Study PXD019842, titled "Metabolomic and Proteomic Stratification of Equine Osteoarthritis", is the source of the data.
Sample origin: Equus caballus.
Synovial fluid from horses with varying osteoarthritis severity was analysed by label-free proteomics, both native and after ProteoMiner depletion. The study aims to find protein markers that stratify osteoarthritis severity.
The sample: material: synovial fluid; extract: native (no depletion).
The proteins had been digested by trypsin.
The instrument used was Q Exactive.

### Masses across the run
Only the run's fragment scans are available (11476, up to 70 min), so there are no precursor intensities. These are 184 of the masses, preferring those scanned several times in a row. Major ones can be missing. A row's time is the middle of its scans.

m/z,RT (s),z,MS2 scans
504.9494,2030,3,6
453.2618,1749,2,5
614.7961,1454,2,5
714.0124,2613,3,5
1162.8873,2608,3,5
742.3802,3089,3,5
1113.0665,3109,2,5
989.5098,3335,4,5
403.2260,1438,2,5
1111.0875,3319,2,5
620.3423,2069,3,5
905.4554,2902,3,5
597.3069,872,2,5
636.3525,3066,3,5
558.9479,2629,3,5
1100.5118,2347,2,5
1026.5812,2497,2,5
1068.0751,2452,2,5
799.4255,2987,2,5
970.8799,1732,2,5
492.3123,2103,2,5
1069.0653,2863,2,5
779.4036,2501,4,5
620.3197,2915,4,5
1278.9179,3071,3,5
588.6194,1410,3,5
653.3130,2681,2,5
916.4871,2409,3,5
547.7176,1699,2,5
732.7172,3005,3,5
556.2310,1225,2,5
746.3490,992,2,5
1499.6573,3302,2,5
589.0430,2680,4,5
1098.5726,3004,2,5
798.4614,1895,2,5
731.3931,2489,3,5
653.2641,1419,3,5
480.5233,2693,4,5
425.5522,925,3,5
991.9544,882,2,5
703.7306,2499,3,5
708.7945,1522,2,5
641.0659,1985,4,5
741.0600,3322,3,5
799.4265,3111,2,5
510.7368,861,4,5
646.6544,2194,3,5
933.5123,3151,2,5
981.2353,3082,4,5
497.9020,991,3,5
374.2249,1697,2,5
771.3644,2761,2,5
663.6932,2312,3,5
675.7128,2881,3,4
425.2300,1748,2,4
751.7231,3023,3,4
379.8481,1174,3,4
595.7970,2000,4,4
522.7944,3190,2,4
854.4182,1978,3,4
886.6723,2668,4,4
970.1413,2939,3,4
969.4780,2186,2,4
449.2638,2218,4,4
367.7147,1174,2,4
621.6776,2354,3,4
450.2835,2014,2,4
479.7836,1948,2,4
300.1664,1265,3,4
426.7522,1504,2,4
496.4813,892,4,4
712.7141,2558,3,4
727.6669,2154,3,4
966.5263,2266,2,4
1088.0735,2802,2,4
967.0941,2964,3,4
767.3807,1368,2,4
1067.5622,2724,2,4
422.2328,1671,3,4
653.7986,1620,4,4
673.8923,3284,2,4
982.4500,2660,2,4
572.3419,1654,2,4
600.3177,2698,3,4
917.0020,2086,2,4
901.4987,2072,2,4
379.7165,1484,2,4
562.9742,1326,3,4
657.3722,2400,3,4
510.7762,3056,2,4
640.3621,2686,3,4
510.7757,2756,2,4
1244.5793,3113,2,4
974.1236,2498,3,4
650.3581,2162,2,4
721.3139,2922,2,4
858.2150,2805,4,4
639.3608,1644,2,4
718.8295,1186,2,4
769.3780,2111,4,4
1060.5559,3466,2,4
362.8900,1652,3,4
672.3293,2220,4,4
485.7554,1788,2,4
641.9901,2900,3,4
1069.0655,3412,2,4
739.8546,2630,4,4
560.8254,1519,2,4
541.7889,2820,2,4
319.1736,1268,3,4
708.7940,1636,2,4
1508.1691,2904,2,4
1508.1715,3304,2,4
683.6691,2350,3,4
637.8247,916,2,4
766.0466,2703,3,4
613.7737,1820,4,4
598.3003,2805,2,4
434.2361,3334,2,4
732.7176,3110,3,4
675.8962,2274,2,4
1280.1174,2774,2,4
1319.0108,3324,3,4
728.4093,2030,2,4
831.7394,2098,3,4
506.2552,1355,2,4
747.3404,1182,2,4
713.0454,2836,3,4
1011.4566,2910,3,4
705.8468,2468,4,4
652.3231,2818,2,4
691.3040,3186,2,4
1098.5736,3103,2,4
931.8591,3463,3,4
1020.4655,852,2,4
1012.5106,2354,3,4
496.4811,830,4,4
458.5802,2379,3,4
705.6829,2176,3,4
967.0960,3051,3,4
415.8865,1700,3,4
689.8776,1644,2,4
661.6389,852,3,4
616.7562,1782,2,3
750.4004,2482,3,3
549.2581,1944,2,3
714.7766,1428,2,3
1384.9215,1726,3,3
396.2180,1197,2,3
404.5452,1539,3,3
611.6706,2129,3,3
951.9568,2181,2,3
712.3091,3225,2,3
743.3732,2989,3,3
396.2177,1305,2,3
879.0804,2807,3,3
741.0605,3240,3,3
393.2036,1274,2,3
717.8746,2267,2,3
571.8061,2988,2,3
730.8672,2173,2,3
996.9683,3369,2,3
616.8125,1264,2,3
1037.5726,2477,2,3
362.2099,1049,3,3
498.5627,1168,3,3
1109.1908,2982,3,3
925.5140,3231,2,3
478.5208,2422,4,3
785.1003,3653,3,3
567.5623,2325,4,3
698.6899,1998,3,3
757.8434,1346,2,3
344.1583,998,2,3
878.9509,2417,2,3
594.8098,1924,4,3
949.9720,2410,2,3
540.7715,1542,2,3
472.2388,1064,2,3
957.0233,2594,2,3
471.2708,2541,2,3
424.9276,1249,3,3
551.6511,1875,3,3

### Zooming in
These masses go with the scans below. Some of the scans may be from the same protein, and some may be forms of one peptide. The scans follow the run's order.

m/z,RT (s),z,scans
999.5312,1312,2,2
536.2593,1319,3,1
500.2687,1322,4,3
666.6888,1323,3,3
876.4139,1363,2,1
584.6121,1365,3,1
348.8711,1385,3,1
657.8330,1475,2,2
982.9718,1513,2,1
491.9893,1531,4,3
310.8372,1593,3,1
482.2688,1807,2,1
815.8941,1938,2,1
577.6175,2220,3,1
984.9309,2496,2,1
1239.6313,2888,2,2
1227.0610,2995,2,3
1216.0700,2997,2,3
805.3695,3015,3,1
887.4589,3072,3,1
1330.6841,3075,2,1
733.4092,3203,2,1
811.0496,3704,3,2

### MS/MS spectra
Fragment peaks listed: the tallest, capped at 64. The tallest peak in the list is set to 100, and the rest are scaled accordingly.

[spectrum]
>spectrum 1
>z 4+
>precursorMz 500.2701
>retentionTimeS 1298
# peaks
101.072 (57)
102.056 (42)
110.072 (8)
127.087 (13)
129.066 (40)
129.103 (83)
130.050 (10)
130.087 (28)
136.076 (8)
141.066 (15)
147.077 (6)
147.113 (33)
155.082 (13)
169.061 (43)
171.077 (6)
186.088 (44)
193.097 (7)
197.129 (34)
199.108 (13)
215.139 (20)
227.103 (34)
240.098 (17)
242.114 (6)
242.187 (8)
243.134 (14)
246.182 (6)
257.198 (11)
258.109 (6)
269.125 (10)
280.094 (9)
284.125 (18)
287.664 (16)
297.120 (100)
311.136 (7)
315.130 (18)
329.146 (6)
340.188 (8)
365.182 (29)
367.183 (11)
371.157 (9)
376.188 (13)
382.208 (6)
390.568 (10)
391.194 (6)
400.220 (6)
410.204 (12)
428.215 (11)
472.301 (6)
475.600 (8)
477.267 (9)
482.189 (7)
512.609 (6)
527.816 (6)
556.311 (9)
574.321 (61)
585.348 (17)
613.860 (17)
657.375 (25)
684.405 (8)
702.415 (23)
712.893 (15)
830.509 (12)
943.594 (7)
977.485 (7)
Putative peptide: EGQLEQSGPELKKPGSSVK 0.99
From: Ig-like domain-containing protein (A0A3Q2HIK4)
Fragment annotation: 101.07 -> imm(Q); 102.06 -> a(1); 127.09 -> GP-CO internal; 129.10 -> y(1)-H2O; 130.09 -> y(1)-NH3; 147.11 -> y(1); 155.08 -> GP internal; 169.06 -> b(2)-H2O; 186.09 -> GQ internal; 199.11 -> PE-CO internal; 215.14 -> LE-CO internal; 227.10 -> PE internal; 240.10 -> EQ-H2O internal; 242.11 -> SGP internal; 242.19 -> LK internal; 243.13 -> LE internal; 246.18 -> y(2); 257.20 -> KK internal; 258.11 -> EQ internal; 284.13 -> GPE internal; 287.66 -> y(6) 2+; 297.12 -> b(3)-H2O; 315.13 -> b(3); 329.15 -> PGSS internal; 340.19 -> PEL internal; 371.16 -> SGPE internal; 390.57 -> y(11) 3+; 400.22 -> a(4); 410.20 -> b(4)-H2O; 428.22 -> b(4); 472.30 -> y(9) 2+; 477.27 -> y(5); 527.82 -> y(10)-H2O 2+; 556.31 -> y(6)-H2O; 574.32 -> y(6); 585.35 -> y(11) 2+; 613.86 -> y(12) 2+; 657.38 -> y(13) 2+; 684.41 -> y(7)-H2O; 702.42 -> y(7); 712.89 -> y(14)-NH3 2+; 830.51 -> y(8); 943.59 -> y(9)

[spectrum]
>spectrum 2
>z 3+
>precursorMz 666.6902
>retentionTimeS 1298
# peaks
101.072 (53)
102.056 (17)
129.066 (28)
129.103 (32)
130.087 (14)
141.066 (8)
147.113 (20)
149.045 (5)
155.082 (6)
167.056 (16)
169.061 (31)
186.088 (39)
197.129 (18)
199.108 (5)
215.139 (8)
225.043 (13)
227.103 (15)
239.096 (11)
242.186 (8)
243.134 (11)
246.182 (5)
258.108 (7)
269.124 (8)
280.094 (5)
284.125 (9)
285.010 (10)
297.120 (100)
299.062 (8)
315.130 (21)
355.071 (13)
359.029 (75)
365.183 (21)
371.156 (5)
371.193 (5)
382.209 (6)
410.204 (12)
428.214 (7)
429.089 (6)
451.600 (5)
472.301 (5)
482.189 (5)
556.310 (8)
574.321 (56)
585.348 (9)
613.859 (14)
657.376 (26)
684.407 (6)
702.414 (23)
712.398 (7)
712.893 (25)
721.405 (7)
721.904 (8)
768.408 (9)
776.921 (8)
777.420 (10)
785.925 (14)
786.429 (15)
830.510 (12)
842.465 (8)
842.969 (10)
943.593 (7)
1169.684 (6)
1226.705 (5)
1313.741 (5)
Same neutral mass as scan 1, at another charge and at about the same time. The peaks in common include scan 1's y(6), y(7), y(8), y(9), y(9) 2+, y(11) 2+, y(12) 2+ and y(13) 2+.
Putative peptide: EGQLEQSGPELKKPGSSVK 0.99
From: Ig-like domain-containing protein (A0A3Q2HIK4)
Fragment annotation: 101.07 -> imm(Q); 102.06 -> a(1); 129.10 -> y(1)-H2O; 130.09 -> y(1)-NH3; 147.11 -> y(1); 155.08 -> GP internal; 169.06 -> b(2)-H2O; 186.09 -> GQ internal; 199.11 -> PE-CO internal; 215.14 -> LE-CO internal; 227.10 -> PE internal; 242.19 -> LK internal; 243.13 -> LE internal; 246.18 -> y(2); 258.11 -> EQ internal; 284.13 -> GPE internal; 297.12 -> b(3)-H2O; 315.13 -> b(3); 371.16 -> SGPE internal; 371.19 -> QLE internal; 410.20 -> b(4)-H2O; 428.21 -> b(4); 472.30 -> y(9) 2+; 556.31 -> y(6)-H2O; 574.32 -> y(6); 585.35 -> y(11) 2+; 613.86 -> y(12) 2+; 657.38 -> y(13) 2+; 684.41 -> y(7)-H2O; 702.41 -> y(7); 712.40 -> y(14)-H2O 2+; 712.89 -> y(14)-NH3 2+; 721.41 -> y(14) 2+; 721.90 -> y(14) 2+ iso1; 776.92 -> y(15)-H2O 2+; 777.42 -> y(15)-NH3 2+; 785.93 -> y(15) 2+; 786.43 -> y(15) 2+ iso1; 830.51 -> y(8); 842.47 -> y(16) 2+; 842.97 -> y(16) 2+ iso1; 943.59 -> y(9); 1169.68 -> y(11); 1226.71 -> y(12); 1313.74 -> y(13)

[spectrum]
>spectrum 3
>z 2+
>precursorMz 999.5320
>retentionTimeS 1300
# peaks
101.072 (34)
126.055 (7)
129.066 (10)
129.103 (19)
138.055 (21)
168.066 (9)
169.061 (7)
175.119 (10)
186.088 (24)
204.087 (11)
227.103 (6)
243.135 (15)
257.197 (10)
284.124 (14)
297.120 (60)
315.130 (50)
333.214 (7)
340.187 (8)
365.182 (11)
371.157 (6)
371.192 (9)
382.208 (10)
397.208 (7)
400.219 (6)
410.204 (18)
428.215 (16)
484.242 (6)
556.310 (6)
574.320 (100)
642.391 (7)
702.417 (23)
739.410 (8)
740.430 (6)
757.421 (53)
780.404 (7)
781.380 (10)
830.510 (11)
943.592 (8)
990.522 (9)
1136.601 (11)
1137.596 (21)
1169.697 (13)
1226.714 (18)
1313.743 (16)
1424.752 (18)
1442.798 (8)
The same neutral mass as scan 2, in a different charge state and at about the same time. Shared peaks include scan 2's b(4), y(6), y(7), y(8), y(9), y(11), y(12) and y(13).
Putative peptide: EGQLEQSGPELKKPGSSVK 0.99
From: Ig-like domain-containing protein (A0A3Q2HIK4)
Fragment annotation: 101.07 -> imm(Q); 129.10 -> y(1)-H2O; 169.06 -> b(2)-H2O; 186.09 -> GQ internal; 227.10 -> PE internal; 243.14 -> LE internal; 257.20 -> KK internal; 284.12 -> GPE internal; 297.12 -> b(3)-H2O; 315.13 -> b(3); 333.21 -> y(3); 340.19 -> PEL internal; 371.16 -> SGPE internal; 371.19 -> QLE internal; 397.21 -> GPEL internal; 400.22 -> a(4); 410.20 -> b(4)-H2O; 428.22 -> b(4); 556.31 -> y(6)-H2O; 574.32 -> y(6); 702.42 -> y(7); 830.51 -> y(8); 943.59 -> y(9); 990.52 -> precursor-H2O 2+; 1169.70 -> y(11); 1226.71 -> y(12); 1313.74 -> y(13); 1424.75 -> b(13)

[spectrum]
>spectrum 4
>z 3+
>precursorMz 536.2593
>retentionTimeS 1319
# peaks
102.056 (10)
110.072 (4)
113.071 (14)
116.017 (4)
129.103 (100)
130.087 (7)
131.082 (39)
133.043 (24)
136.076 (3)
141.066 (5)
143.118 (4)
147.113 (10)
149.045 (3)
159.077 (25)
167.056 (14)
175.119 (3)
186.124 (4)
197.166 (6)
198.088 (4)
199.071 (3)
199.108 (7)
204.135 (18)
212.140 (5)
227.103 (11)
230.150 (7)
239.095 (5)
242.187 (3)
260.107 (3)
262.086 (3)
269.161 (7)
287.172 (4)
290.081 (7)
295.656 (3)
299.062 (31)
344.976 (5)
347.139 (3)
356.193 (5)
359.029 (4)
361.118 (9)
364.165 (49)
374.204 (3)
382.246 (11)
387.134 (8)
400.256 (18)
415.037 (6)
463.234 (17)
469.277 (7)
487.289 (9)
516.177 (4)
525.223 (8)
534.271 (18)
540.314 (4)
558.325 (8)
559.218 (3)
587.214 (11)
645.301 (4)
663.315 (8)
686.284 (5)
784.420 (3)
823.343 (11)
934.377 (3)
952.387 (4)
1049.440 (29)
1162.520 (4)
Putative peptide: ASGTKLPEC(+57.02)EAVC(+57.02)GK 0.99
From: Haptoglobin (LOC100067869, F6XWM5)
Fragment annotation: 102.06 -> imm(E); 129.10 -> y(1)-H2O; 130.09 -> y(1)-NH3; 131.08 -> a(2); 133.04 -> imm(C(cam)); 141.07 -> b(2)-H2O; 147.11 -> y(1); 159.08 -> b(2); 186.12 -> y(2)-H2O; 198.09 -> b(3)-H2O; 199.11 -> PE-CO internal; 204.14 -> y(2); 212.14 -> TK-H2O internal; 227.10 -> PE internal; 230.15 -> TK internal; 242.19 -> KL internal; 260.11 -> VC(+57.02) internal; 262.09 -> EC(+57.02)-CO internal; 269.16 -> GTK-H2O internal; 287.17 -> GTK internal; 290.08 -> EC(+57.02) internal; 347.14 -> y(3)-NH3; 361.12 -> C(+57.02)EA internal; 364.17 -> y(3); 374.20 -> SGTK internal; 387.13 -> PEC(+57.02) internal; 400.26 -> GTKL internal; 463.23 -> y(4); 516.18 -> PEC(+57.02)E internal; 525.22 -> y(9) 2+; 534.27 -> y(5); 540.31 -> b(6)-H2O; 558.33 -> b(6); 587.21 -> PEC(+57.02)EA internal; 645.30 -> y(6)-H2O; 663.32 -> y(6); 686.28 -> PEC(+57.02)EAV internal; 784.42 -> b(8); 823.34 -> y(7); 934.38 -> y(8)-H2O; 952.39 -> y(8); 1049.44 -> y(9); 1162.52 -> y(10)

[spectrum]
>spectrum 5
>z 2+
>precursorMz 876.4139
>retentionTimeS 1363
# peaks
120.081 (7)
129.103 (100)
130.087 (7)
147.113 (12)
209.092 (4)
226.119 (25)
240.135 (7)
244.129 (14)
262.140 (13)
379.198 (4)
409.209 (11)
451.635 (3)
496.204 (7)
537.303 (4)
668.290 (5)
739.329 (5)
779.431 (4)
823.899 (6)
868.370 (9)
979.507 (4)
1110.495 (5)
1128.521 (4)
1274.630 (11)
Putative peptide: KKEEDWQQMSAQDK as its M+1 isotope 0.60 or another sequence or form 0.40
From: Zinc finger protein 286A (ZNF286A, A0A9L0R0D2), if the peptide is right
Fragment annotation: 129.10 -> y(1)-H2O; 130.09 -> y(1)-NH3; 147.11 -> y(1); 244.13 -> y(2)-H2O; 262.14 -> y(2)

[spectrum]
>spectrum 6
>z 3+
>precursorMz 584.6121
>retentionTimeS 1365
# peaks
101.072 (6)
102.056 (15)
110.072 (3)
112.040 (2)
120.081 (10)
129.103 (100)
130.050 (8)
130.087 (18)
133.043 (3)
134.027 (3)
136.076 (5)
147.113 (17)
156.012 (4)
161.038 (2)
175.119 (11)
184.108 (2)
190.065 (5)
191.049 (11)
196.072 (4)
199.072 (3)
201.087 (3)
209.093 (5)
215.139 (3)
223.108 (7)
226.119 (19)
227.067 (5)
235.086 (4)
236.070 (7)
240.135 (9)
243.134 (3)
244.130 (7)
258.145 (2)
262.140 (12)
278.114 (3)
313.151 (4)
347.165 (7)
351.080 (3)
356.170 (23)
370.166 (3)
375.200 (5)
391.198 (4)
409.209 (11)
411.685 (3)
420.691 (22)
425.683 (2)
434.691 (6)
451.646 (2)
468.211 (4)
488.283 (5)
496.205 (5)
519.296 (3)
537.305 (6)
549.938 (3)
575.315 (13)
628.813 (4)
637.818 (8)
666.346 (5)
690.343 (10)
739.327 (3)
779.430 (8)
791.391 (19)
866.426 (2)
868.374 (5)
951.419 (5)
Putative peptide: KKEEDWQQMSAQDK as its M+1 isotope 0.55 or another sequence or form 0.45
From: Zinc finger protein 286A (ZNF286A, A0A9L0R0D2), if the peptide is right
Fragment annotation: 101.07 -> imm(Q); 102.06 -> imm(E); 129.10 -> b(2) 2+; 130.09 -> y(1)-NH3; 147.11 -> y(1); 244.13 -> y(2)-H2O; 258.15 -> b(4) 2+; 262.14 -> y(2)

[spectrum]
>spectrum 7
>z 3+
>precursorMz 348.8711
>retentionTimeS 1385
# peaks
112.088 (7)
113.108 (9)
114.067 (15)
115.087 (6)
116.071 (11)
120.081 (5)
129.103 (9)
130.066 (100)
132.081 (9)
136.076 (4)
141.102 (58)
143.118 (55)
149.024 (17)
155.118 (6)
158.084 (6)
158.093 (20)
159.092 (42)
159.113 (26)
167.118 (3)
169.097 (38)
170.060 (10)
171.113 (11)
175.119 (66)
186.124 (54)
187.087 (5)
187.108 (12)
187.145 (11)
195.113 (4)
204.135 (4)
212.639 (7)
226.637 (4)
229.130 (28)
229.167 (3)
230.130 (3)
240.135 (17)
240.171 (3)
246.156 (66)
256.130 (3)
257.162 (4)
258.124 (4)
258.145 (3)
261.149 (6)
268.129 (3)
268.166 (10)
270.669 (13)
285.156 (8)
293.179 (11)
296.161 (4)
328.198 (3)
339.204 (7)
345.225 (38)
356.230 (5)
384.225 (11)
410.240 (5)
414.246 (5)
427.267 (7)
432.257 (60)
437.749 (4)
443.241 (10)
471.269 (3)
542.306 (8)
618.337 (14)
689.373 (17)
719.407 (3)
Putative peptide: AVK(+57.02)AWSVAR 0.80 or (+57.02)-AVKAWSVAR 0.10
From: Albumin (ALB, P35747)
Fragment annotation for the first candidate: 112.09 -> imm(R-NH3); 143.12 -> a(2); 158.09 -> y(1)-NH3; 159.09 -> imm(W); 159.11 -> SV-CO internal; 169.10 -> SV-H2O internal; 171.11 -> b(2); 175.12 -> y(1); 187.11 -> SV internal; 229.13 -> y(2)-NH3; 229.17 -> K(+57.02)A-CO internal; 230.13 -> AW-CO internal; 240.14 -> SVA-H2O internal; 246.16 -> y(2); 257.16 -> K(+57.02)A internal; 258.12 -> AW internal; 258.15 -> SVA internal; 328.20 -> y(3)-NH3; 339.20 -> b(3)-NH3; 345.23 -> y(3); 356.23 -> b(3); 410.24 -> b(4)-NH3; 414.25 -> y(4)-H2O; 427.27 -> b(4); 432.26 -> y(4); 437.75 -> y(7) 2+; 443.24 -> K(+57.02)AW internal; 542.31 -> VK(+57.02)AW internal; 618.34 -> y(5); 689.37 -> y(6)

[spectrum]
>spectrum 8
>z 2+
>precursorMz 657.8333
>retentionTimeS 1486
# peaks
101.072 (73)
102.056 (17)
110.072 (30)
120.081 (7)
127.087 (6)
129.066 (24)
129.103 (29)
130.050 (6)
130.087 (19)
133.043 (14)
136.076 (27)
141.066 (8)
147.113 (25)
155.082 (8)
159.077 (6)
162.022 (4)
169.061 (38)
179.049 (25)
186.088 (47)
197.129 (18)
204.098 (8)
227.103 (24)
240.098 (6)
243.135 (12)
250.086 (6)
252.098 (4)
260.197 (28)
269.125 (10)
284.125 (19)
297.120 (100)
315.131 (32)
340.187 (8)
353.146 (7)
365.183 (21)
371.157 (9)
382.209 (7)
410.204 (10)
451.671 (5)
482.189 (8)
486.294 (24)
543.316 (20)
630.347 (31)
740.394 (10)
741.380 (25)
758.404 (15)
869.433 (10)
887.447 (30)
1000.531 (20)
Relative to scan 2, this peptide measures about 683.40 Da lighter. The peaks in common include scan 2's b(3) and y(1). Moved by the same mass: that scan's y(9) to 260.20 (y(2) here), y(11) to 486.29 (y(4) here), y(12) to 543.32 (y(5) here), y(13) to 630.35 (y(6) here).
Putative peptide: EGQLEQSGPELK 0.99
From: Ig-like domain-containing protein (A0A3Q2HIK4)
Fragment annotation: 101.07 -> imm(Q); 102.06 -> a(1); 127.09 -> GP-CO internal; 129.10 -> y(1)-H2O; 130.09 -> y(1)-NH3; 147.11 -> y(1); 155.08 -> GP internal; 159.08 -> a(2); 169.06 -> b(2)-H2O; 186.09 -> GQ internal; 227.10 -> PE internal; 243.14 -> LE internal; 260.20 -> y(2); 284.13 -> GPE internal; 297.12 -> b(3)-H2O; 315.13 -> b(3); 340.19 -> PEL internal; 371.16 -> SGPE internal; 410.20 -> b(4)-H2O; 486.29 -> y(4); 543.32 -> y(5); 630.35 -> y(6); 740.39 -> y(7)-H2O; 741.38 -> y(7)-NH3; 758.40 -> y(7); 869.43 -> y(8)-H2O; 887.45 -> y(8); 1000.53 -> y(9)

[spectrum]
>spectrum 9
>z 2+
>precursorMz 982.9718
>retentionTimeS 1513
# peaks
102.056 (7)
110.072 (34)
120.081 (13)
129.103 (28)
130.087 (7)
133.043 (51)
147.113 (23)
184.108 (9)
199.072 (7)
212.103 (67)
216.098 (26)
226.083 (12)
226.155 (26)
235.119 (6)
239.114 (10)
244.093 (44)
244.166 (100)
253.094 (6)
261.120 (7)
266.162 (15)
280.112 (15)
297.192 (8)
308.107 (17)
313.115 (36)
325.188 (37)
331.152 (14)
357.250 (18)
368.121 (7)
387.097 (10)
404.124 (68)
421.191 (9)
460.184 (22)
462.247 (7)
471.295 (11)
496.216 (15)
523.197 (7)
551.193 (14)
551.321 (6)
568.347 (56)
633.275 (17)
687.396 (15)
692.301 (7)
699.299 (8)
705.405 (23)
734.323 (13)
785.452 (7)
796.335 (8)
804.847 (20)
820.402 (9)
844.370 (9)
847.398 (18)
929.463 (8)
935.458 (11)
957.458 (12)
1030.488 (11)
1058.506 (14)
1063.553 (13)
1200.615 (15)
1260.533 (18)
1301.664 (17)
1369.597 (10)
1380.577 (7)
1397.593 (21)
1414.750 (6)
Putative peptide: NEC(+57.02)FLTHKDDHPNLPK 0.99
From: Albumin (ALB, P35747)
Fragment annotation: 102.06 -> imm(E); 110.07 -> imm(H); 120.08 -> imm(F); 129.10 -> y(1)-H2O; 130.09 -> y(1)-NH3; 133.04 -> imm(C(cam)); 147.11 -> y(1); 184.11 -> PN-CO internal; 212.10 -> PN internal; 216.10 -> a(2); 226.08 -> b(2)-H2O; 226.16 -> y(2)-H2O; 235.12 -> HP internal; 239.11 -> TH internal; 244.09 -> b(2); 244.17 -> y(2); 253.09 -> DH internal; 266.16 -> HK internal; 280.11 -> C(+57.02)F-CO internal; 308.11 -> C(+57.02)F internal; 325.19 -> PNL internal; 357.25 -> y(3); 368.12 -> DDH internal; 387.10 -> b(3)-NH3; 404.12 -> b(3); 421.19 -> C(+57.02)FL internal; 462.25 -> HPNL internal; 471.30 -> y(4); 496.22 -> HKDD internal; 523.20 -> a(4); 551.19 -> b(4); 551.32 -> y(5)-NH3; 568.35 -> y(5); 699.30 -> b(11) 2+; 705.41 -> y(6); 796.34 -> b(13)-NH3 2+; 804.85 -> b(13) 2+; 935.46 -> y(8); 1030.49 -> b(8); 1063.55 -> y(9); 1200.62 -> y(10); 1260.53 -> b(10); 1301.66 -> y(11); 1369.60 -> a(11); 1380.58 -> b(11)-NH3; 1397.59 -> b(11); 1414.75 -> y(12)

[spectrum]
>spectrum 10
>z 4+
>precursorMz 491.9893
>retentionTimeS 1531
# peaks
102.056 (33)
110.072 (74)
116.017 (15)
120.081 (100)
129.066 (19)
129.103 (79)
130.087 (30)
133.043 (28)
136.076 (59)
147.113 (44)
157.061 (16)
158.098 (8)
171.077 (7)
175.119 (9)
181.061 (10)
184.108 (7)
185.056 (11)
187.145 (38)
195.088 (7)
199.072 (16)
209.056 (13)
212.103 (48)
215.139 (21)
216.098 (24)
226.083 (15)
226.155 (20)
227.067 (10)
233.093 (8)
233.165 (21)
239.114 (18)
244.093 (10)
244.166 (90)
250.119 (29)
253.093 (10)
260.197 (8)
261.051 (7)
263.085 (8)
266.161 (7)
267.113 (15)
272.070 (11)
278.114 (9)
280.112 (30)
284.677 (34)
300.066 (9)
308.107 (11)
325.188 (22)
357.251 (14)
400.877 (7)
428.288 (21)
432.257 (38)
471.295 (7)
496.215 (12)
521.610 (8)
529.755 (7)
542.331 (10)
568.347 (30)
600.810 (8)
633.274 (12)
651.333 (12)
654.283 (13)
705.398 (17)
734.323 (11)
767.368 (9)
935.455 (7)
Same neutral mass as scan 9, in a different charge state and at about the same time. The peaks in common include that scan's b(2), y(1), y(2), y(3), y(4), y(5) and y(8).
Putative peptide: NEC(+57.02)FLTHKDDHPNLPK 0.99
From: Albumin (ALB, P35747)
Fragment annotation: 102.06 -> imm(E); 110.07 -> imm(H); 120.08 -> imm(F); 129.10 -> y(1)-H2O; 130.09 -> y(1)-NH3; 133.04 -> imm(C(cam)); 147.11 -> y(1); 216.10 -> a(2); 226.08 -> b(2)-H2O; 226.16 -> y(2)-H2O; 227.07 -> b(2)-NH3; 244.09 -> b(2); 244.17 -> y(2); 284.68 -> y(5) 2+; 325.19 -> PNL internal; 357.25 -> y(3); 400.88 -> y(10) 3+; 471.30 -> y(4); 496.22 -> HKDD internal; 568.35 -> y(5); 600.81 -> y(10) 2+; 651.33 -> y(11) 2+; 935.46 -> y(8)

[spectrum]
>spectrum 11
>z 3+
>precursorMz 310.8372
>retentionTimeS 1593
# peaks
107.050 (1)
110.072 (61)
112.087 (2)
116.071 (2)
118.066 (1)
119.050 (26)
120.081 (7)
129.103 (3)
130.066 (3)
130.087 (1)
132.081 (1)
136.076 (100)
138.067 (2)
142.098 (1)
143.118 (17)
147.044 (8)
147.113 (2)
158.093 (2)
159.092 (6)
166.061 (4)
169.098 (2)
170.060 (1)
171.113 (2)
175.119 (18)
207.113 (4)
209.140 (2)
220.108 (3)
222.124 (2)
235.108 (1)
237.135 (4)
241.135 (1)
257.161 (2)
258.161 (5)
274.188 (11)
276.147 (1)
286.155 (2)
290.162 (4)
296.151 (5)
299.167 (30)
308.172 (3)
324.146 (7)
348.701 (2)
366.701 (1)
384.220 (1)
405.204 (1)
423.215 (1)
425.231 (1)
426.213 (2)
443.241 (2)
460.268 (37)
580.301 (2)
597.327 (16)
Putative peptide: YAVHWVR 0.99
From: Ig-like domain-containing protein (A0A3Q2HIK4)
Fragment annotation: 110.07 -> imm(H); 112.09 -> imm(R-NH3); 136.08 -> imm(Y); 143.12 -> AV-CO internal; 158.09 -> y(1)-NH3; 159.09 -> imm(W); 171.11 -> AV internal; 175.12 -> y(1); 207.11 -> a(2); 209.14 -> VH-CO internal; 222.12 -> y(3)-NH3 2+; 235.11 -> b(2); 237.14 -> VH internal; 257.16 -> y(2)-NH3; 258.16 -> WV-CO internal; 274.19 -> y(2); 286.16 -> WV internal; 296.15 -> HW-CO internal; 299.17 -> y(4) 2+; 308.17 -> AVH internal; 324.15 -> HW internal; 348.70 -> y(5) 2+; 384.22 -> y(6) 2+; 423.22 -> VHW internal; 443.24 -> y(3)-NH3; 460.27 -> y(3); 580.30 -> y(4)-NH3; 597.33 -> y(4)

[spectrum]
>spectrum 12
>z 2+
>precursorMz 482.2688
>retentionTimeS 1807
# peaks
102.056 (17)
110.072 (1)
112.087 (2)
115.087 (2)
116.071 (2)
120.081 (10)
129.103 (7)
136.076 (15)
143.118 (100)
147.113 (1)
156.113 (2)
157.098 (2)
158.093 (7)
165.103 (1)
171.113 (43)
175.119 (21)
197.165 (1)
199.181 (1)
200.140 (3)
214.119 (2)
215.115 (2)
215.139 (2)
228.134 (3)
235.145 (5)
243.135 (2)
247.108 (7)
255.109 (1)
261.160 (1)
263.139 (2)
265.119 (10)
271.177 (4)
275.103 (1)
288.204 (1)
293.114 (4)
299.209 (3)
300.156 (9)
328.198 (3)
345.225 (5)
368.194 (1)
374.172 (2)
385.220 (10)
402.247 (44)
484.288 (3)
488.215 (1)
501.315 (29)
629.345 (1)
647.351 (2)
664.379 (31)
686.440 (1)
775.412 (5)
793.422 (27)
Putative peptide: IGEYVNIR 0.99
From: DEAH-box helicase 38 (DHX38, A0A3Q2H5W0)
Fragment annotation: 102.06 -> imm(E); 112.09 -> imm(R-NH3); 136.08 -> imm(Y); 143.12 -> a(2); 158.09 -> y(1)-NH3; 171.11 -> b(2); 175.12 -> y(1); 200.14 -> NI-CO internal; 214.12 -> VN internal; 228.13 -> NI internal; 235.15 -> YV-CO internal; 263.14 -> YV internal; 265.12 -> EY-CO internal; 271.18 -> y(2)-NH3; 275.10 -> EY-H2O internal; 288.20 -> y(2); 293.11 -> EY internal; 300.16 -> b(3); 385.22 -> y(3)-NH3; 402.25 -> y(3); 484.29 -> y(4)-NH3; 501.32 -> y(4); 647.35 -> y(5)-NH3; 664.38 -> y(5); 775.41 -> y(6)-H2O; 793.42 -> y(6)

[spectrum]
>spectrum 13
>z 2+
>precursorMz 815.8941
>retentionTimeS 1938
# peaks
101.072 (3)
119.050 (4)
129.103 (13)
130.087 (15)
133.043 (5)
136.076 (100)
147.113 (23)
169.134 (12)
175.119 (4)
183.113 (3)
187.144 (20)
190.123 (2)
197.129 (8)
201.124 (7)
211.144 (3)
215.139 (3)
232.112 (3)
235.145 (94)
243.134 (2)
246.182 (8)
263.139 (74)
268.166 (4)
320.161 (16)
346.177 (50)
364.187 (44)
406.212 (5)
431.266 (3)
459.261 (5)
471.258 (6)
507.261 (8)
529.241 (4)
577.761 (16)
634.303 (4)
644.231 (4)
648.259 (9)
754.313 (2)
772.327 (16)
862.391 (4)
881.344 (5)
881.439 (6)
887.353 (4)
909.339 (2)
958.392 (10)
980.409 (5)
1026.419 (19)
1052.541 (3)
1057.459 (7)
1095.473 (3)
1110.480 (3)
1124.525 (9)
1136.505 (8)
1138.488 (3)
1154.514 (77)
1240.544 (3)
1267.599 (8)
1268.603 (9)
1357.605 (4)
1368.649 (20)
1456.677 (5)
Putative peptide: YVTLPVADQDTC(+57.02)VK with a sodium ion in place of a proton (+21.982 Da) (unlocalised) 0.90
From: Haptoglobin (LOC100067869, F6XWM5)
Fragment annotation: 101.07 -> imm(Q); 129.10 -> y(1)-H2O; 130.09 -> y(1)-NH3; 133.04 -> imm(C(cam)); 136.08 -> imm(Y); 147.11 -> y(1); 169.13 -> PV-CO internal; 183.11 -> VT-H2O internal; 187.14 -> TL-CO internal; 197.13 -> PV internal; 201.12 -> VT internal; 211.14 -> LP internal; 215.14 -> TL internal; 235.15 -> a(2); 246.18 -> y(2); 263.14 -> b(2); 268.17 -> PVA internal; 346.18 -> b(3)-H2O; 364.19 -> b(3); 406.21 -> y(3); 459.26 -> b(4)-H2O; 507.26 -> y(4); 577.76 -> y(10) 2+; 634.30 -> y(11) 2+; 648.26 -> PVADQD(+21.98) internal; 754.31 -> y(6)-H2O; 772.33 -> y(6); 887.35 -> y(7); 958.39 -> y(8); 1057.46 -> y(9); 1124.53 -> b(10); 1136.51 -> y(10)-H2O; 1154.51 -> y(10); 1267.60 -> y(11); 1268.60 -> y(11) iso1; 1368.65 -> y(12)

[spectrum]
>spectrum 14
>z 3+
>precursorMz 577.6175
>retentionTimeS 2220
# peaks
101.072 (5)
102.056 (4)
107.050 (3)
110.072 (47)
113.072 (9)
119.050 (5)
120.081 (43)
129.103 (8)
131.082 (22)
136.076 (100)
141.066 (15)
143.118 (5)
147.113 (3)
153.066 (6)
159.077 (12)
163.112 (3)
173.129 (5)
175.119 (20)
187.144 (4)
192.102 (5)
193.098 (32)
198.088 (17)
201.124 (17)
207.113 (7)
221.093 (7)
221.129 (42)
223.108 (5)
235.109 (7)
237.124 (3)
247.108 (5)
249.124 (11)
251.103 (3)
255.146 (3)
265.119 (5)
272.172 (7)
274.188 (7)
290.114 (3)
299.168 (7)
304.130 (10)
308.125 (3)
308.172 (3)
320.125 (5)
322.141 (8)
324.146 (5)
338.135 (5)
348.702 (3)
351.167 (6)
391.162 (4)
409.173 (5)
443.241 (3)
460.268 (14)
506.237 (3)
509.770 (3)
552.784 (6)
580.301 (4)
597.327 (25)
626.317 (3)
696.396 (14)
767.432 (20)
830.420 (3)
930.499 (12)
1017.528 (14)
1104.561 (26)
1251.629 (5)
Against scan 11, the neutral mass is about 800.34 Da heavier. Shared peaks include that scan's y(1), y(2), y(3), y(4), y(4) 2+ and y(5) 2+.
Putative peptide: ASGYTFSSYAVHWVR 0.99
From: Ig-like domain-containing protein (A0A3Q2HIK4)
Fragment annotation: 110.07 -> imm(H); 120.08 -> imm(F); 131.08 -> a(2); 136.08 -> imm(Y); 141.07 -> b(2)-H2O; 159.08 -> b(2); 175.12 -> y(1); 193.10 -> GY-CO internal; 198.09 -> b(3)-H2O; 207.11 -> FS-CO internal; 221.09 -> GY internal; 221.13 -> TF-CO internal; 223.11 -> SY-CO internal; 235.11 -> FS internal; 237.12 -> YT-CO internal; 247.11 -> YT-H2O internal; 249.12 -> TF internal; 251.10 -> SY internal; 265.12 -> YT internal; 274.19 -> y(2); 290.11 -> SGY-H2O internal; 299.17 -> y(4) 2+; 304.13 -> GYT-H2O internal; 308.13 -> SGY internal; 308.17 -> AVH internal; 320.13 -> SSY-H2O internal; 322.14 -> GYT internal; 324.15 -> HW internal; 338.14 -> SSY internal; 348.70 -> y(5) 2+; 409.17 -> SGYT internal; 443.24 -> y(3)-NH3; 460.27 -> y(3); 552.78 -> y(9) 2+; 580.30 -> y(4)-NH3; 597.33 -> y(4); 626.32 -> y(10) 2+; 696.40 -> y(5); 767.43 -> y(6); 930.50 -> y(7); 1017.53 -> y(8); 1104.56 -> y(9); 1251.63 -> y(10)

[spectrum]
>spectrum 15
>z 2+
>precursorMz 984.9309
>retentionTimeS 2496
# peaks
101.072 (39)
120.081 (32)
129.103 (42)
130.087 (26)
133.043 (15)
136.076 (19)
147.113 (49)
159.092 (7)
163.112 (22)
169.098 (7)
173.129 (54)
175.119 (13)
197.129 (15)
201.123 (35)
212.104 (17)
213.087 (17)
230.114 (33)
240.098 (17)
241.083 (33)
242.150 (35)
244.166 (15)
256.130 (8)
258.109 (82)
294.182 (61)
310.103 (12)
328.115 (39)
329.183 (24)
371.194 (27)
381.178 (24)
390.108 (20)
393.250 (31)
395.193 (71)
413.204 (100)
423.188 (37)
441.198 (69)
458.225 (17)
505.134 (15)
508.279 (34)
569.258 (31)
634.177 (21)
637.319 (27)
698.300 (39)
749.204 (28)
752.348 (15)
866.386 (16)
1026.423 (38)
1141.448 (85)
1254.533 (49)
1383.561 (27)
Putative peptide: QESLQEIDC(+57.02)NDEDVFK 0.99
From: Thiol proteinase inhibitor (KNG1, F7C0D9)
Fragment annotation: 101.07 -> a(1); 120.08 -> imm(F); 129.10 -> y(1)-H2O; 130.09 -> y(1)-NH3; 133.04 -> imm(C(cam)); 147.11 -> y(1); 173.13 -> SL-CO internal; 201.12 -> SL internal; 230.11 -> a(2); 240.10 -> b(2)-H2O; 241.08 -> b(2)-NH3; 242.15 -> LQ internal; 258.11 -> b(2); 294.18 -> y(2); 328.12 -> b(3)-NH3; 329.18 -> SLQ internal; 371.19 -> LQE internal; 390.11 -> DC(+57.02)N internal; 393.25 -> y(3); 441.20 -> b(4)-NH3; 458.23 -> b(4); 505.13 -> DC(+57.02)ND internal; 508.28 -> y(4); 569.26 -> b(5)-NH3; 637.32 -> y(5); 698.30 -> b(6)-NH3; 752.35 -> y(6); 866.39 -> y(7); 1026.42 -> y(8); 1141.45 -> y(9); 1254.53 -> y(10)

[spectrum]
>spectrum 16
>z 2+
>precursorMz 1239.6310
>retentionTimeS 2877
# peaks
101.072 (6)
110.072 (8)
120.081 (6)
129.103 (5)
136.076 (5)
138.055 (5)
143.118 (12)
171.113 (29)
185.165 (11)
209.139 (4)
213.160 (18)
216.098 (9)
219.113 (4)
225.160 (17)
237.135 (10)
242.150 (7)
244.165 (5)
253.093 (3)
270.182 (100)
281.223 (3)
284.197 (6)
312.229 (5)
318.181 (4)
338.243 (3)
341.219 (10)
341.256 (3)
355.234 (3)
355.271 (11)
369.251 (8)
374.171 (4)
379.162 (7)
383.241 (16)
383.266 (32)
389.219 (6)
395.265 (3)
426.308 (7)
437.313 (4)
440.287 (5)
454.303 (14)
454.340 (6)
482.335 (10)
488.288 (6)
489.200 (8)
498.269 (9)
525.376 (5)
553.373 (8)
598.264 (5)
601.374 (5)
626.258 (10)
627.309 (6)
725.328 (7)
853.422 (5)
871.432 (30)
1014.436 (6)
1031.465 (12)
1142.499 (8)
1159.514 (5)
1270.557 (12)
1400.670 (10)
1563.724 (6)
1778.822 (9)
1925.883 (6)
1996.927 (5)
Putative peptide: GLVLVAFSQYLQQC(+57.02)PFEDHVK 0.99
From: Albumin (ALB, P35747)
Fragment annotation: 101.07 -> imm(Q); 110.07 -> imm(H); 120.08 -> imm(F); 129.10 -> y(1)-H2O; 136.08 -> imm(Y); 143.12 -> a(2); 171.11 -> b(2); 185.17 -> LV-CO internal; 209.14 -> HV-CO internal; 213.16 -> LV internal; 216.10 -> SQ internal; 219.11 -> AF internal; 237.14 -> HV internal; 242.15 -> LQ internal; 253.09 -> DH internal; 270.18 -> b(3); 284.20 -> LVA internal; 312.23 -> VLV internal; 318.18 -> VAF internal; 355.27 -> a(4); 374.17 -> PFE internal; 379.16 -> SQY internal; 383.24 -> y(3); 383.27 -> b(4); 454.34 -> a(5); 482.34 -> b(5); 489.20 -> PFED internal; 498.27 -> y(4); 525.38 -> a(6); 553.37 -> b(6); 626.26 -> PFEDH internal; 627.31 -> y(5); 725.33 -> PFEDHV internal; 853.42 -> y(7)-H2O; 871.43 -> y(7); 1014.44 -> y(8)-NH3; 1031.47 -> y(8); 1142.50 -> y(9)-NH3; 1159.51 -> y(9); 1270.56 -> y(10)-NH3; 1400.67 -> y(11); 1563.72 -> y(12); 1778.82 -> y(14); 1925.88 -> y(15); 1996.93 -> y(16)

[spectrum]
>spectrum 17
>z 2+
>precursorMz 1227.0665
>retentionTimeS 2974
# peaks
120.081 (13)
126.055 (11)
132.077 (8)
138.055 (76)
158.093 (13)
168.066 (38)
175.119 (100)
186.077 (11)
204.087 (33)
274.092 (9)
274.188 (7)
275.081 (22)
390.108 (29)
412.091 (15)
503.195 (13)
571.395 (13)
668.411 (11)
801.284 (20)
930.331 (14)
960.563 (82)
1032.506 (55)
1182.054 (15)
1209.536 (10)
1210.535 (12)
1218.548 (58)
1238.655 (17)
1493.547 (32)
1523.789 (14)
Putative peptide: NC(+57.02)DLFEEVGEYDFQNALIVR and a sodium ion in place of a proton (+21.982 Da), position not fixed by the fragments 0.90
From: Albumin (ALB, P35747)
Fragment annotation: 120.08 -> imm(F); 158.09 -> y(1)-NH3; 175.12 -> y(1); 274.19 -> y(2); 275.08 -> b(2); 390.11 -> b(3); 503.20 -> b(4); 571.40 -> y(5); 668.41 -> y(6)-NH3; 801.28 -> b(6); 930.33 -> b(7); 960.56 -> y(8); 1032.51 -> y(17) 2+; 1218.55 -> precursor-NH3 2+; 1238.66 -> y(10); 1493.55 -> b(12); 1523.79 -> y(13)

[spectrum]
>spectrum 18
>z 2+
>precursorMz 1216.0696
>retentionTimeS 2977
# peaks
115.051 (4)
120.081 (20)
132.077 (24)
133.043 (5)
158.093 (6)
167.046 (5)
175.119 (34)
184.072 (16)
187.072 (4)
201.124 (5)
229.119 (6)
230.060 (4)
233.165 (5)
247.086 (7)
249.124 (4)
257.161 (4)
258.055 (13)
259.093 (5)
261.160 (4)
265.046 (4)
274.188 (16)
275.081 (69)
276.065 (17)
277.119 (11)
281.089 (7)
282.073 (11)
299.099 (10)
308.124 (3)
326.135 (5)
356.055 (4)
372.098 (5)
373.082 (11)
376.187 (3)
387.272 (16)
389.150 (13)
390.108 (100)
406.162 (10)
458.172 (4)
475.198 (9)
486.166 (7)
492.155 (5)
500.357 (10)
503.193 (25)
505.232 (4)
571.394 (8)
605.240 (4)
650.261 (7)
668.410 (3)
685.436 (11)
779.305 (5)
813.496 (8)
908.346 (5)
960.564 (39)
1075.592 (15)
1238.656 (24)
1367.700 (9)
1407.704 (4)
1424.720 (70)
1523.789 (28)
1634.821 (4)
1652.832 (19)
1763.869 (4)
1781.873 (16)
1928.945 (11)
Against scan 17, the neutral mass is about 21.99 Da lighter. The peaks in common include scan 17's b(3), b(4), y(1), y(2), y(5), y(8), y(10) and y(13). Shifted by that mass: scan 17's b(6) to 779.31, b(7) to 908.35.
Putative peptide: NC(+57.02)DLFEEVGEYDFQNALIVR 0.99
From: Albumin (ALB, P35747)
Fragment annotation: 120.08 -> imm(F); 133.04 -> imm(C(cam)); 158.09 -> y(1)-NH3; 175.12 -> y(1); 187.07 -> GE internal; 201.12 -> DL-CO internal; 229.12 -> DL internal; 233.17 -> LF-CO internal; 247.09 -> a(2); 249.12 -> FE-CO internal; 257.16 -> y(2)-NH3; 258.06 -> b(2)-NH3; 259.09 -> EE internal; 261.16 -> LF internal; 274.19 -> y(2); 275.08 -> b(2); 276.07 -> C(+57.02)D internal; 277.12 -> FE internal; 372.10 -> b(3)-H2O; 373.08 -> b(3)-NH3; 376.19 -> DLF internal; 387.27 -> y(3); 389.15 -> C(+57.02)DL internal; 390.11 -> b(3); 406.16 -> FEE internal; 475.20 -> a(4); 486.17 -> b(4)-NH3; 500.36 -> y(4); 503.19 -> b(4); 505.23 -> DLFE internal; 571.39 -> y(5); 650.26 -> b(5); 668.41 -> y(6)-NH3; 685.44 -> y(6); 779.31 -> b(6); 813.50 -> y(7); 908.35 -> b(7); 960.56 -> y(8); 1075.59 -> y(9); 1238.66 -> y(10); 1367.70 -> y(11); 1407.70 -> y(12)-NH3; 1424.72 -> y(12); 1523.79 -> y(13); 1634.82 -> y(14)-H2O; 1652.83 -> y(14); 1763.87 -> y(15)-H2O; 1781.87 -> y(15); 1928.95 -> y(16)

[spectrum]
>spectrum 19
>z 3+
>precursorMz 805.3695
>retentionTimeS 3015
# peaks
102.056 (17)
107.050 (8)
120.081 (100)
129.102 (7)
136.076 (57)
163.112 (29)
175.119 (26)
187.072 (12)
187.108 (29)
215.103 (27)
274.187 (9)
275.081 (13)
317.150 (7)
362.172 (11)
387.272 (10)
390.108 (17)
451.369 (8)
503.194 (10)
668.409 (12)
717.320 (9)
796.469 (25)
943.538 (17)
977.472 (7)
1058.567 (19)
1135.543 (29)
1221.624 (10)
Compared with scan 18, this peptide measures about 17.04 Da lighter. The peaks in common include that scan's b(2), b(3), b(4), y(1), y(2) and y(3). Moved by the same mass: that scan's y(6) to 668.41, y(7) to 796.47, y(8) to 943.54, y(9) to 1058.57, y(10) to 1221.62.
Putative peptide: NC(+57.02)DLFEEVGEYDFQN(-17.03)ALIVR 0.70 or another sequence or form 0.30
From: Albumin (ALB, P35747), if the peptide is right
Fragment annotation: 102.06 -> imm(E); 120.08 -> imm(F); 136.08 -> imm(Y); 175.12 -> y(1); 187.07 -> GE internal; 274.19 -> y(2); 275.08 -> b(2); 387.27 -> y(3); 390.11 -> b(3); 503.19 -> b(4); 668.41 -> y(6); 796.47 -> y(7); 943.54 -> y(8); 1058.57 -> y(9); 1221.62 -> y(10)

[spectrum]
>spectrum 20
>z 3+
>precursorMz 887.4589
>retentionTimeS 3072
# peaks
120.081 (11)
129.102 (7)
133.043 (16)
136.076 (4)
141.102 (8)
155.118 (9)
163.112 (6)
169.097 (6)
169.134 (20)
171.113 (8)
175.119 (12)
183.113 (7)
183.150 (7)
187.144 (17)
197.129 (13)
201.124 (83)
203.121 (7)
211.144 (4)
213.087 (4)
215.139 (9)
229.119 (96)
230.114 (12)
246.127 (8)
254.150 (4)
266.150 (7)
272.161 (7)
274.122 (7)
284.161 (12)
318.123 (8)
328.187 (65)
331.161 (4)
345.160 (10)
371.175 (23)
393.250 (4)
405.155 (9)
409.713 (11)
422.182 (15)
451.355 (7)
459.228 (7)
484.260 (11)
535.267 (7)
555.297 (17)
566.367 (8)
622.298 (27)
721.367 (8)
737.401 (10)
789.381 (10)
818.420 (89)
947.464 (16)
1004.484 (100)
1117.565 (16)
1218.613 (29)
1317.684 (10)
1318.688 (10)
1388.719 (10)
Putative peptide: DIVMTQTPLC(+57.02)LAVTLGEPVSISC(+57.02)R 0.99
From: Ig-like domain-containing protein (A0A3Q2GTT0)
Fragment annotation: 133.04 -> imm(C(cam)); 169.13 -> PV-CO internal; 171.11 -> AV internal; 175.12 -> y(1); 183.15 -> PL-CO internal; 187.14 -> TL-CO internal; 197.13 -> PV internal; 201.12 -> a(2); 211.14 -> PL internal; 215.14 -> TL internal; 229.12 -> b(2); 230.11 -> TQ internal; 246.13 -> LC(+57.02)-CO internal; 254.15 -> AVT-H2O internal; 266.15 -> PVS-H2O internal; 272.16 -> AVT internal; 274.12 -> LC(+57.02) internal; 284.16 -> PVS internal; 318.12 -> y(2)-NH3; 328.19 -> b(3); 331.16 -> TQT internal; 345.16 -> C(+57.02)LA internal; 371.18 -> PLC(+57.02) internal; 405.16 -> y(3)-NH3; 409.71 -> y(7) 2+; 422.18 -> y(3); 459.23 -> b(4); 484.26 -> PLC(+57.02)L internal; 535.27 -> y(4); 555.30 -> PLC(+57.02)LA internal; 622.30 -> y(5); 721.37 -> y(6); 789.38 -> b(7); 818.42 -> y(7); 947.46 -> y(8); 1004.48 -> y(9); 1117.57 -> y(10); 1218.61 -> y(11); 1317.68 -> y(12); 1318.69 -> y(12) iso1; 1388.72 -> y(13)

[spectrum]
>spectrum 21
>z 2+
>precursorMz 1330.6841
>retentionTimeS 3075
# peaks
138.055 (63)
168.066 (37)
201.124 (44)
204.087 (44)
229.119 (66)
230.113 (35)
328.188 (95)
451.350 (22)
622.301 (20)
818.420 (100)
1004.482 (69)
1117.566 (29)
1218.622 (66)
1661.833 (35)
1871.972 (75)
The same neutral mass as scan 20, at another charge and at about the same time. The peaks in common include scan 20's b(2), b(3), y(5), y(7), y(9), y(10) and y(11).
Putative peptide: DIVMTQTPLC(+57.02)LAVTLGEPVSISC(+57.02)R 0.90
From: Ig-like domain-containing protein (A0A3Q2GTT0)
Fragment annotation: 201.12 -> a(2); 229.12 -> b(2); 230.11 -> TQ internal; 328.19 -> b(3); 622.30 -> y(5); 818.42 -> y(7); 1004.48 -> y(9); 1117.57 -> y(10); 1218.62 -> y(11); 1661.83 -> y(15); 1871.97 -> y(17)

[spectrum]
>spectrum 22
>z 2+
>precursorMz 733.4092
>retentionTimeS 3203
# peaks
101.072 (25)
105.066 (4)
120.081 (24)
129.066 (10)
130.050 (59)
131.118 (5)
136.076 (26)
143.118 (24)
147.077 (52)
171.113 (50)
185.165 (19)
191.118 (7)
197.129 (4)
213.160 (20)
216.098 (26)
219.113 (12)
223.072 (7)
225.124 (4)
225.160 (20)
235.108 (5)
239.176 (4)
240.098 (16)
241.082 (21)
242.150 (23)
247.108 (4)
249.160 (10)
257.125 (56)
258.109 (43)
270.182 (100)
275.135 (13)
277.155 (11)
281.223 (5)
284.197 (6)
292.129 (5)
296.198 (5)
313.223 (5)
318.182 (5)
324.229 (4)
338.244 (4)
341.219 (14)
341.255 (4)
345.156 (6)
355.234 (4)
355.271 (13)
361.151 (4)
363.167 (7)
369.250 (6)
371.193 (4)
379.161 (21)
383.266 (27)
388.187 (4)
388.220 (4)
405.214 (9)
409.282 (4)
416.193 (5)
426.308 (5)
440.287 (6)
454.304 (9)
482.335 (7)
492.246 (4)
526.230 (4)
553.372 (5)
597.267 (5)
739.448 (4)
Against scan 16, this peptide measures about 1012.44 Da lighter. The peaks in common include scan 16's b(2), b(3), b(4), b(5) and b(6). Shifted by that mass: scan 16's y(11) to 388.22 (y(3) here).
Putative peptide: GLVLVAFSQYLQQ 0.99
From: Albumin (ALB, P35747)
Fragment annotation: 101.07 -> imm(Q); 120.08 -> imm(F); 129.07 -> y(1)-H2O; 130.05 -> y(1)-NH3; 136.08 -> imm(Y); 143.12 -> a(2); 147.08 -> y(1); 171.11 -> b(2); 185.17 -> LV-CO internal; 191.12 -> AF-CO internal; 213.16 -> LV internal; 216.10 -> SQ internal; 219.11 -> AF internal; 235.11 -> FS internal; 242.15 -> LQ internal; 249.16 -> YL-CO internal; 257.13 -> y(2)-H2O; 258.11 -> y(2)-NH3; 270.18 -> b(3); 275.14 -> y(2); 277.16 -> YL internal; 284.20 -> LVA internal; 292.13 -> QY internal; 318.18 -> VAF internal; 345.16 -> FSQ-H2O internal; 355.27 -> a(4); 361.15 -> SQY-H2O internal; 363.17 -> FSQ internal; 371.19 -> y(3)-NH3; 379.16 -> SQY internal; 383.27 -> b(4); 388.22 -> y(3); 405.21 -> QYL internal; 482.34 -> b(5); 492.25 -> SQYL internal; 526.23 -> FSQY internal; 553.37 -> b(6)

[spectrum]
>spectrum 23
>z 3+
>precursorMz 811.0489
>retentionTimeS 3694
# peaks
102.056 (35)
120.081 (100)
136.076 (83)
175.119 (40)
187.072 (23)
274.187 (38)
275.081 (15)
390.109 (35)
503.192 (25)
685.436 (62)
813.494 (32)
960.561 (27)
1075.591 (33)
The same neutral mass as scan 18, in a different charge state, but 12 min later. The peaks in common include scan 18's b(3), b(4), y(1), y(2), y(6), y(7), y(8) and y(9).
Putative peptide: NC(+57.02)DLFEEVGEYDFQNALIVR 0.90
From: Albumin (ALB, P35747)
Fragment annotation: 102.06 -> imm(E); 120.08 -> imm(F); 136.08 -> imm(Y); 175.12 -> y(1); 187.07 -> GE internal; 274.19 -> y(2); 275.08 -> b(2); 390.11 -> b(3); 503.19 -> b(4); 685.44 -> y(6); 813.49 -> y(7); 960.56 -> y(8); 1075.59 -> y(9)

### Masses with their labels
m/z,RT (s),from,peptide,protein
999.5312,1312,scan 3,EGQLEQSGPELKKPGSSVK,Ig-like domain-containing protein (A0A3Q2HIK4)
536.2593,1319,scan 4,ASGTKLPEC(+57.02)EAVC(+57.02)GK,Haptoglobin (F6XWM5)
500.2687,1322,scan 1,EGQLEQSGPELKKPGSSVK,Ig-like domain-containing protein (A0A3Q2HIK4)
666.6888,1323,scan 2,EGQLEQSGPELKKPGSSVK,Ig-like domain-containing protein (A0A3Q2HIK4)
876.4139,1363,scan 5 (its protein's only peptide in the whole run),KKEEDWQQMSAQDK as its M+1 isotope (uncertain),"ZNF286A, if the peptide is right (rests on one peptide)"
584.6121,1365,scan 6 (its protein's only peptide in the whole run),KKEEDWQQMSAQDK as its M+1 isotope (uncertain),"ZNF286A, if the peptide is right (rests on one peptide)"
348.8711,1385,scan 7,AVK(+57.02)AWSVAR (site uncertain),ALB
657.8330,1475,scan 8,EGQLEQSGPELK,Ig-like domain-containing protein (A0A3Q2HIK4)
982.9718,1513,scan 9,NEC(+57.02)FLTHKDDHPNLPK,ALB
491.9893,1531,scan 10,NEC(+57.02)FLTHKDDHPNLPK,ALB
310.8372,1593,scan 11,YAVHWVR,Ig-like domain-containing protein (A0A3Q2HIK4)
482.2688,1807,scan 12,IGEYVNIR,DHX38
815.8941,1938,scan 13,"YVTLPVADQDTC(+57.02)VK, carrying a sodium ion in place of a proton (+21.982 Da) at an undetermined site",Haptoglobin (F6XWM5)
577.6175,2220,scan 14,ASGYTFSSYAVHWVR,Ig-like domain-containing protein (A0A3Q2HIK4)
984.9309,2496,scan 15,QESLQEIDC(+57.02)NDEDVFK,KNG1
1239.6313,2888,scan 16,GLVLVAFSQYLQQC(+57.02)PFEDHVK,ALB
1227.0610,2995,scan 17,"NC(+57.02)DLFEEVGEYDFQNALIVR plus a sodium ion in place of a proton (+21.982 Da), site not determined",ALB
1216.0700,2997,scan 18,NC(+57.02)DLFEEVGEYDFQNALIVR,ALB
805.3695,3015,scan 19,NC(+57.02)DLFEEVGEYDFQN(-17.03)ALIVR (uncertain),"ALB, if the peptide is right"
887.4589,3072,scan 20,DIVMTQTPLC(+57.02)LAVTLGEPVSISC(+57.02)R,Ig-like domain-containing protein (A0A3Q2GTT0)
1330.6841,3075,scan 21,DIVMTQTPLC(+57.02)LAVTLGEPVSISC(+57.02)R,Ig-like domain-containing protein (A0A3Q2GTT0)
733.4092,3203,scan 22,GLVLVAFSQYLQQ,ALB
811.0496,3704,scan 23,NC(+57.02)DLFEEVGEYDFQNALIVR,ALB

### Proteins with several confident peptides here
- Scans 1, 2, 3, 8, 11 and 14: 4 peptides of Ig-like domain-containing protein (A0A3Q2HIK4). These scans cover residues 20-38 and 43-57 of its 120 residues.
- Scans 4 and 13: 2 peptides of Haptoglobin (LOC100067869, F6XWM5). These scans cover residues 97-111 and 258-271 of its 366 residues.
- Scans 7, 9, 10, 16, 17, 18, 22 and 23: 5 peptides of Albumin (ALB, P35747). These scans cover residues 45-65, 123-138, 233-241 and 414-433 of its 607 residues. Scan 19 may belong here too.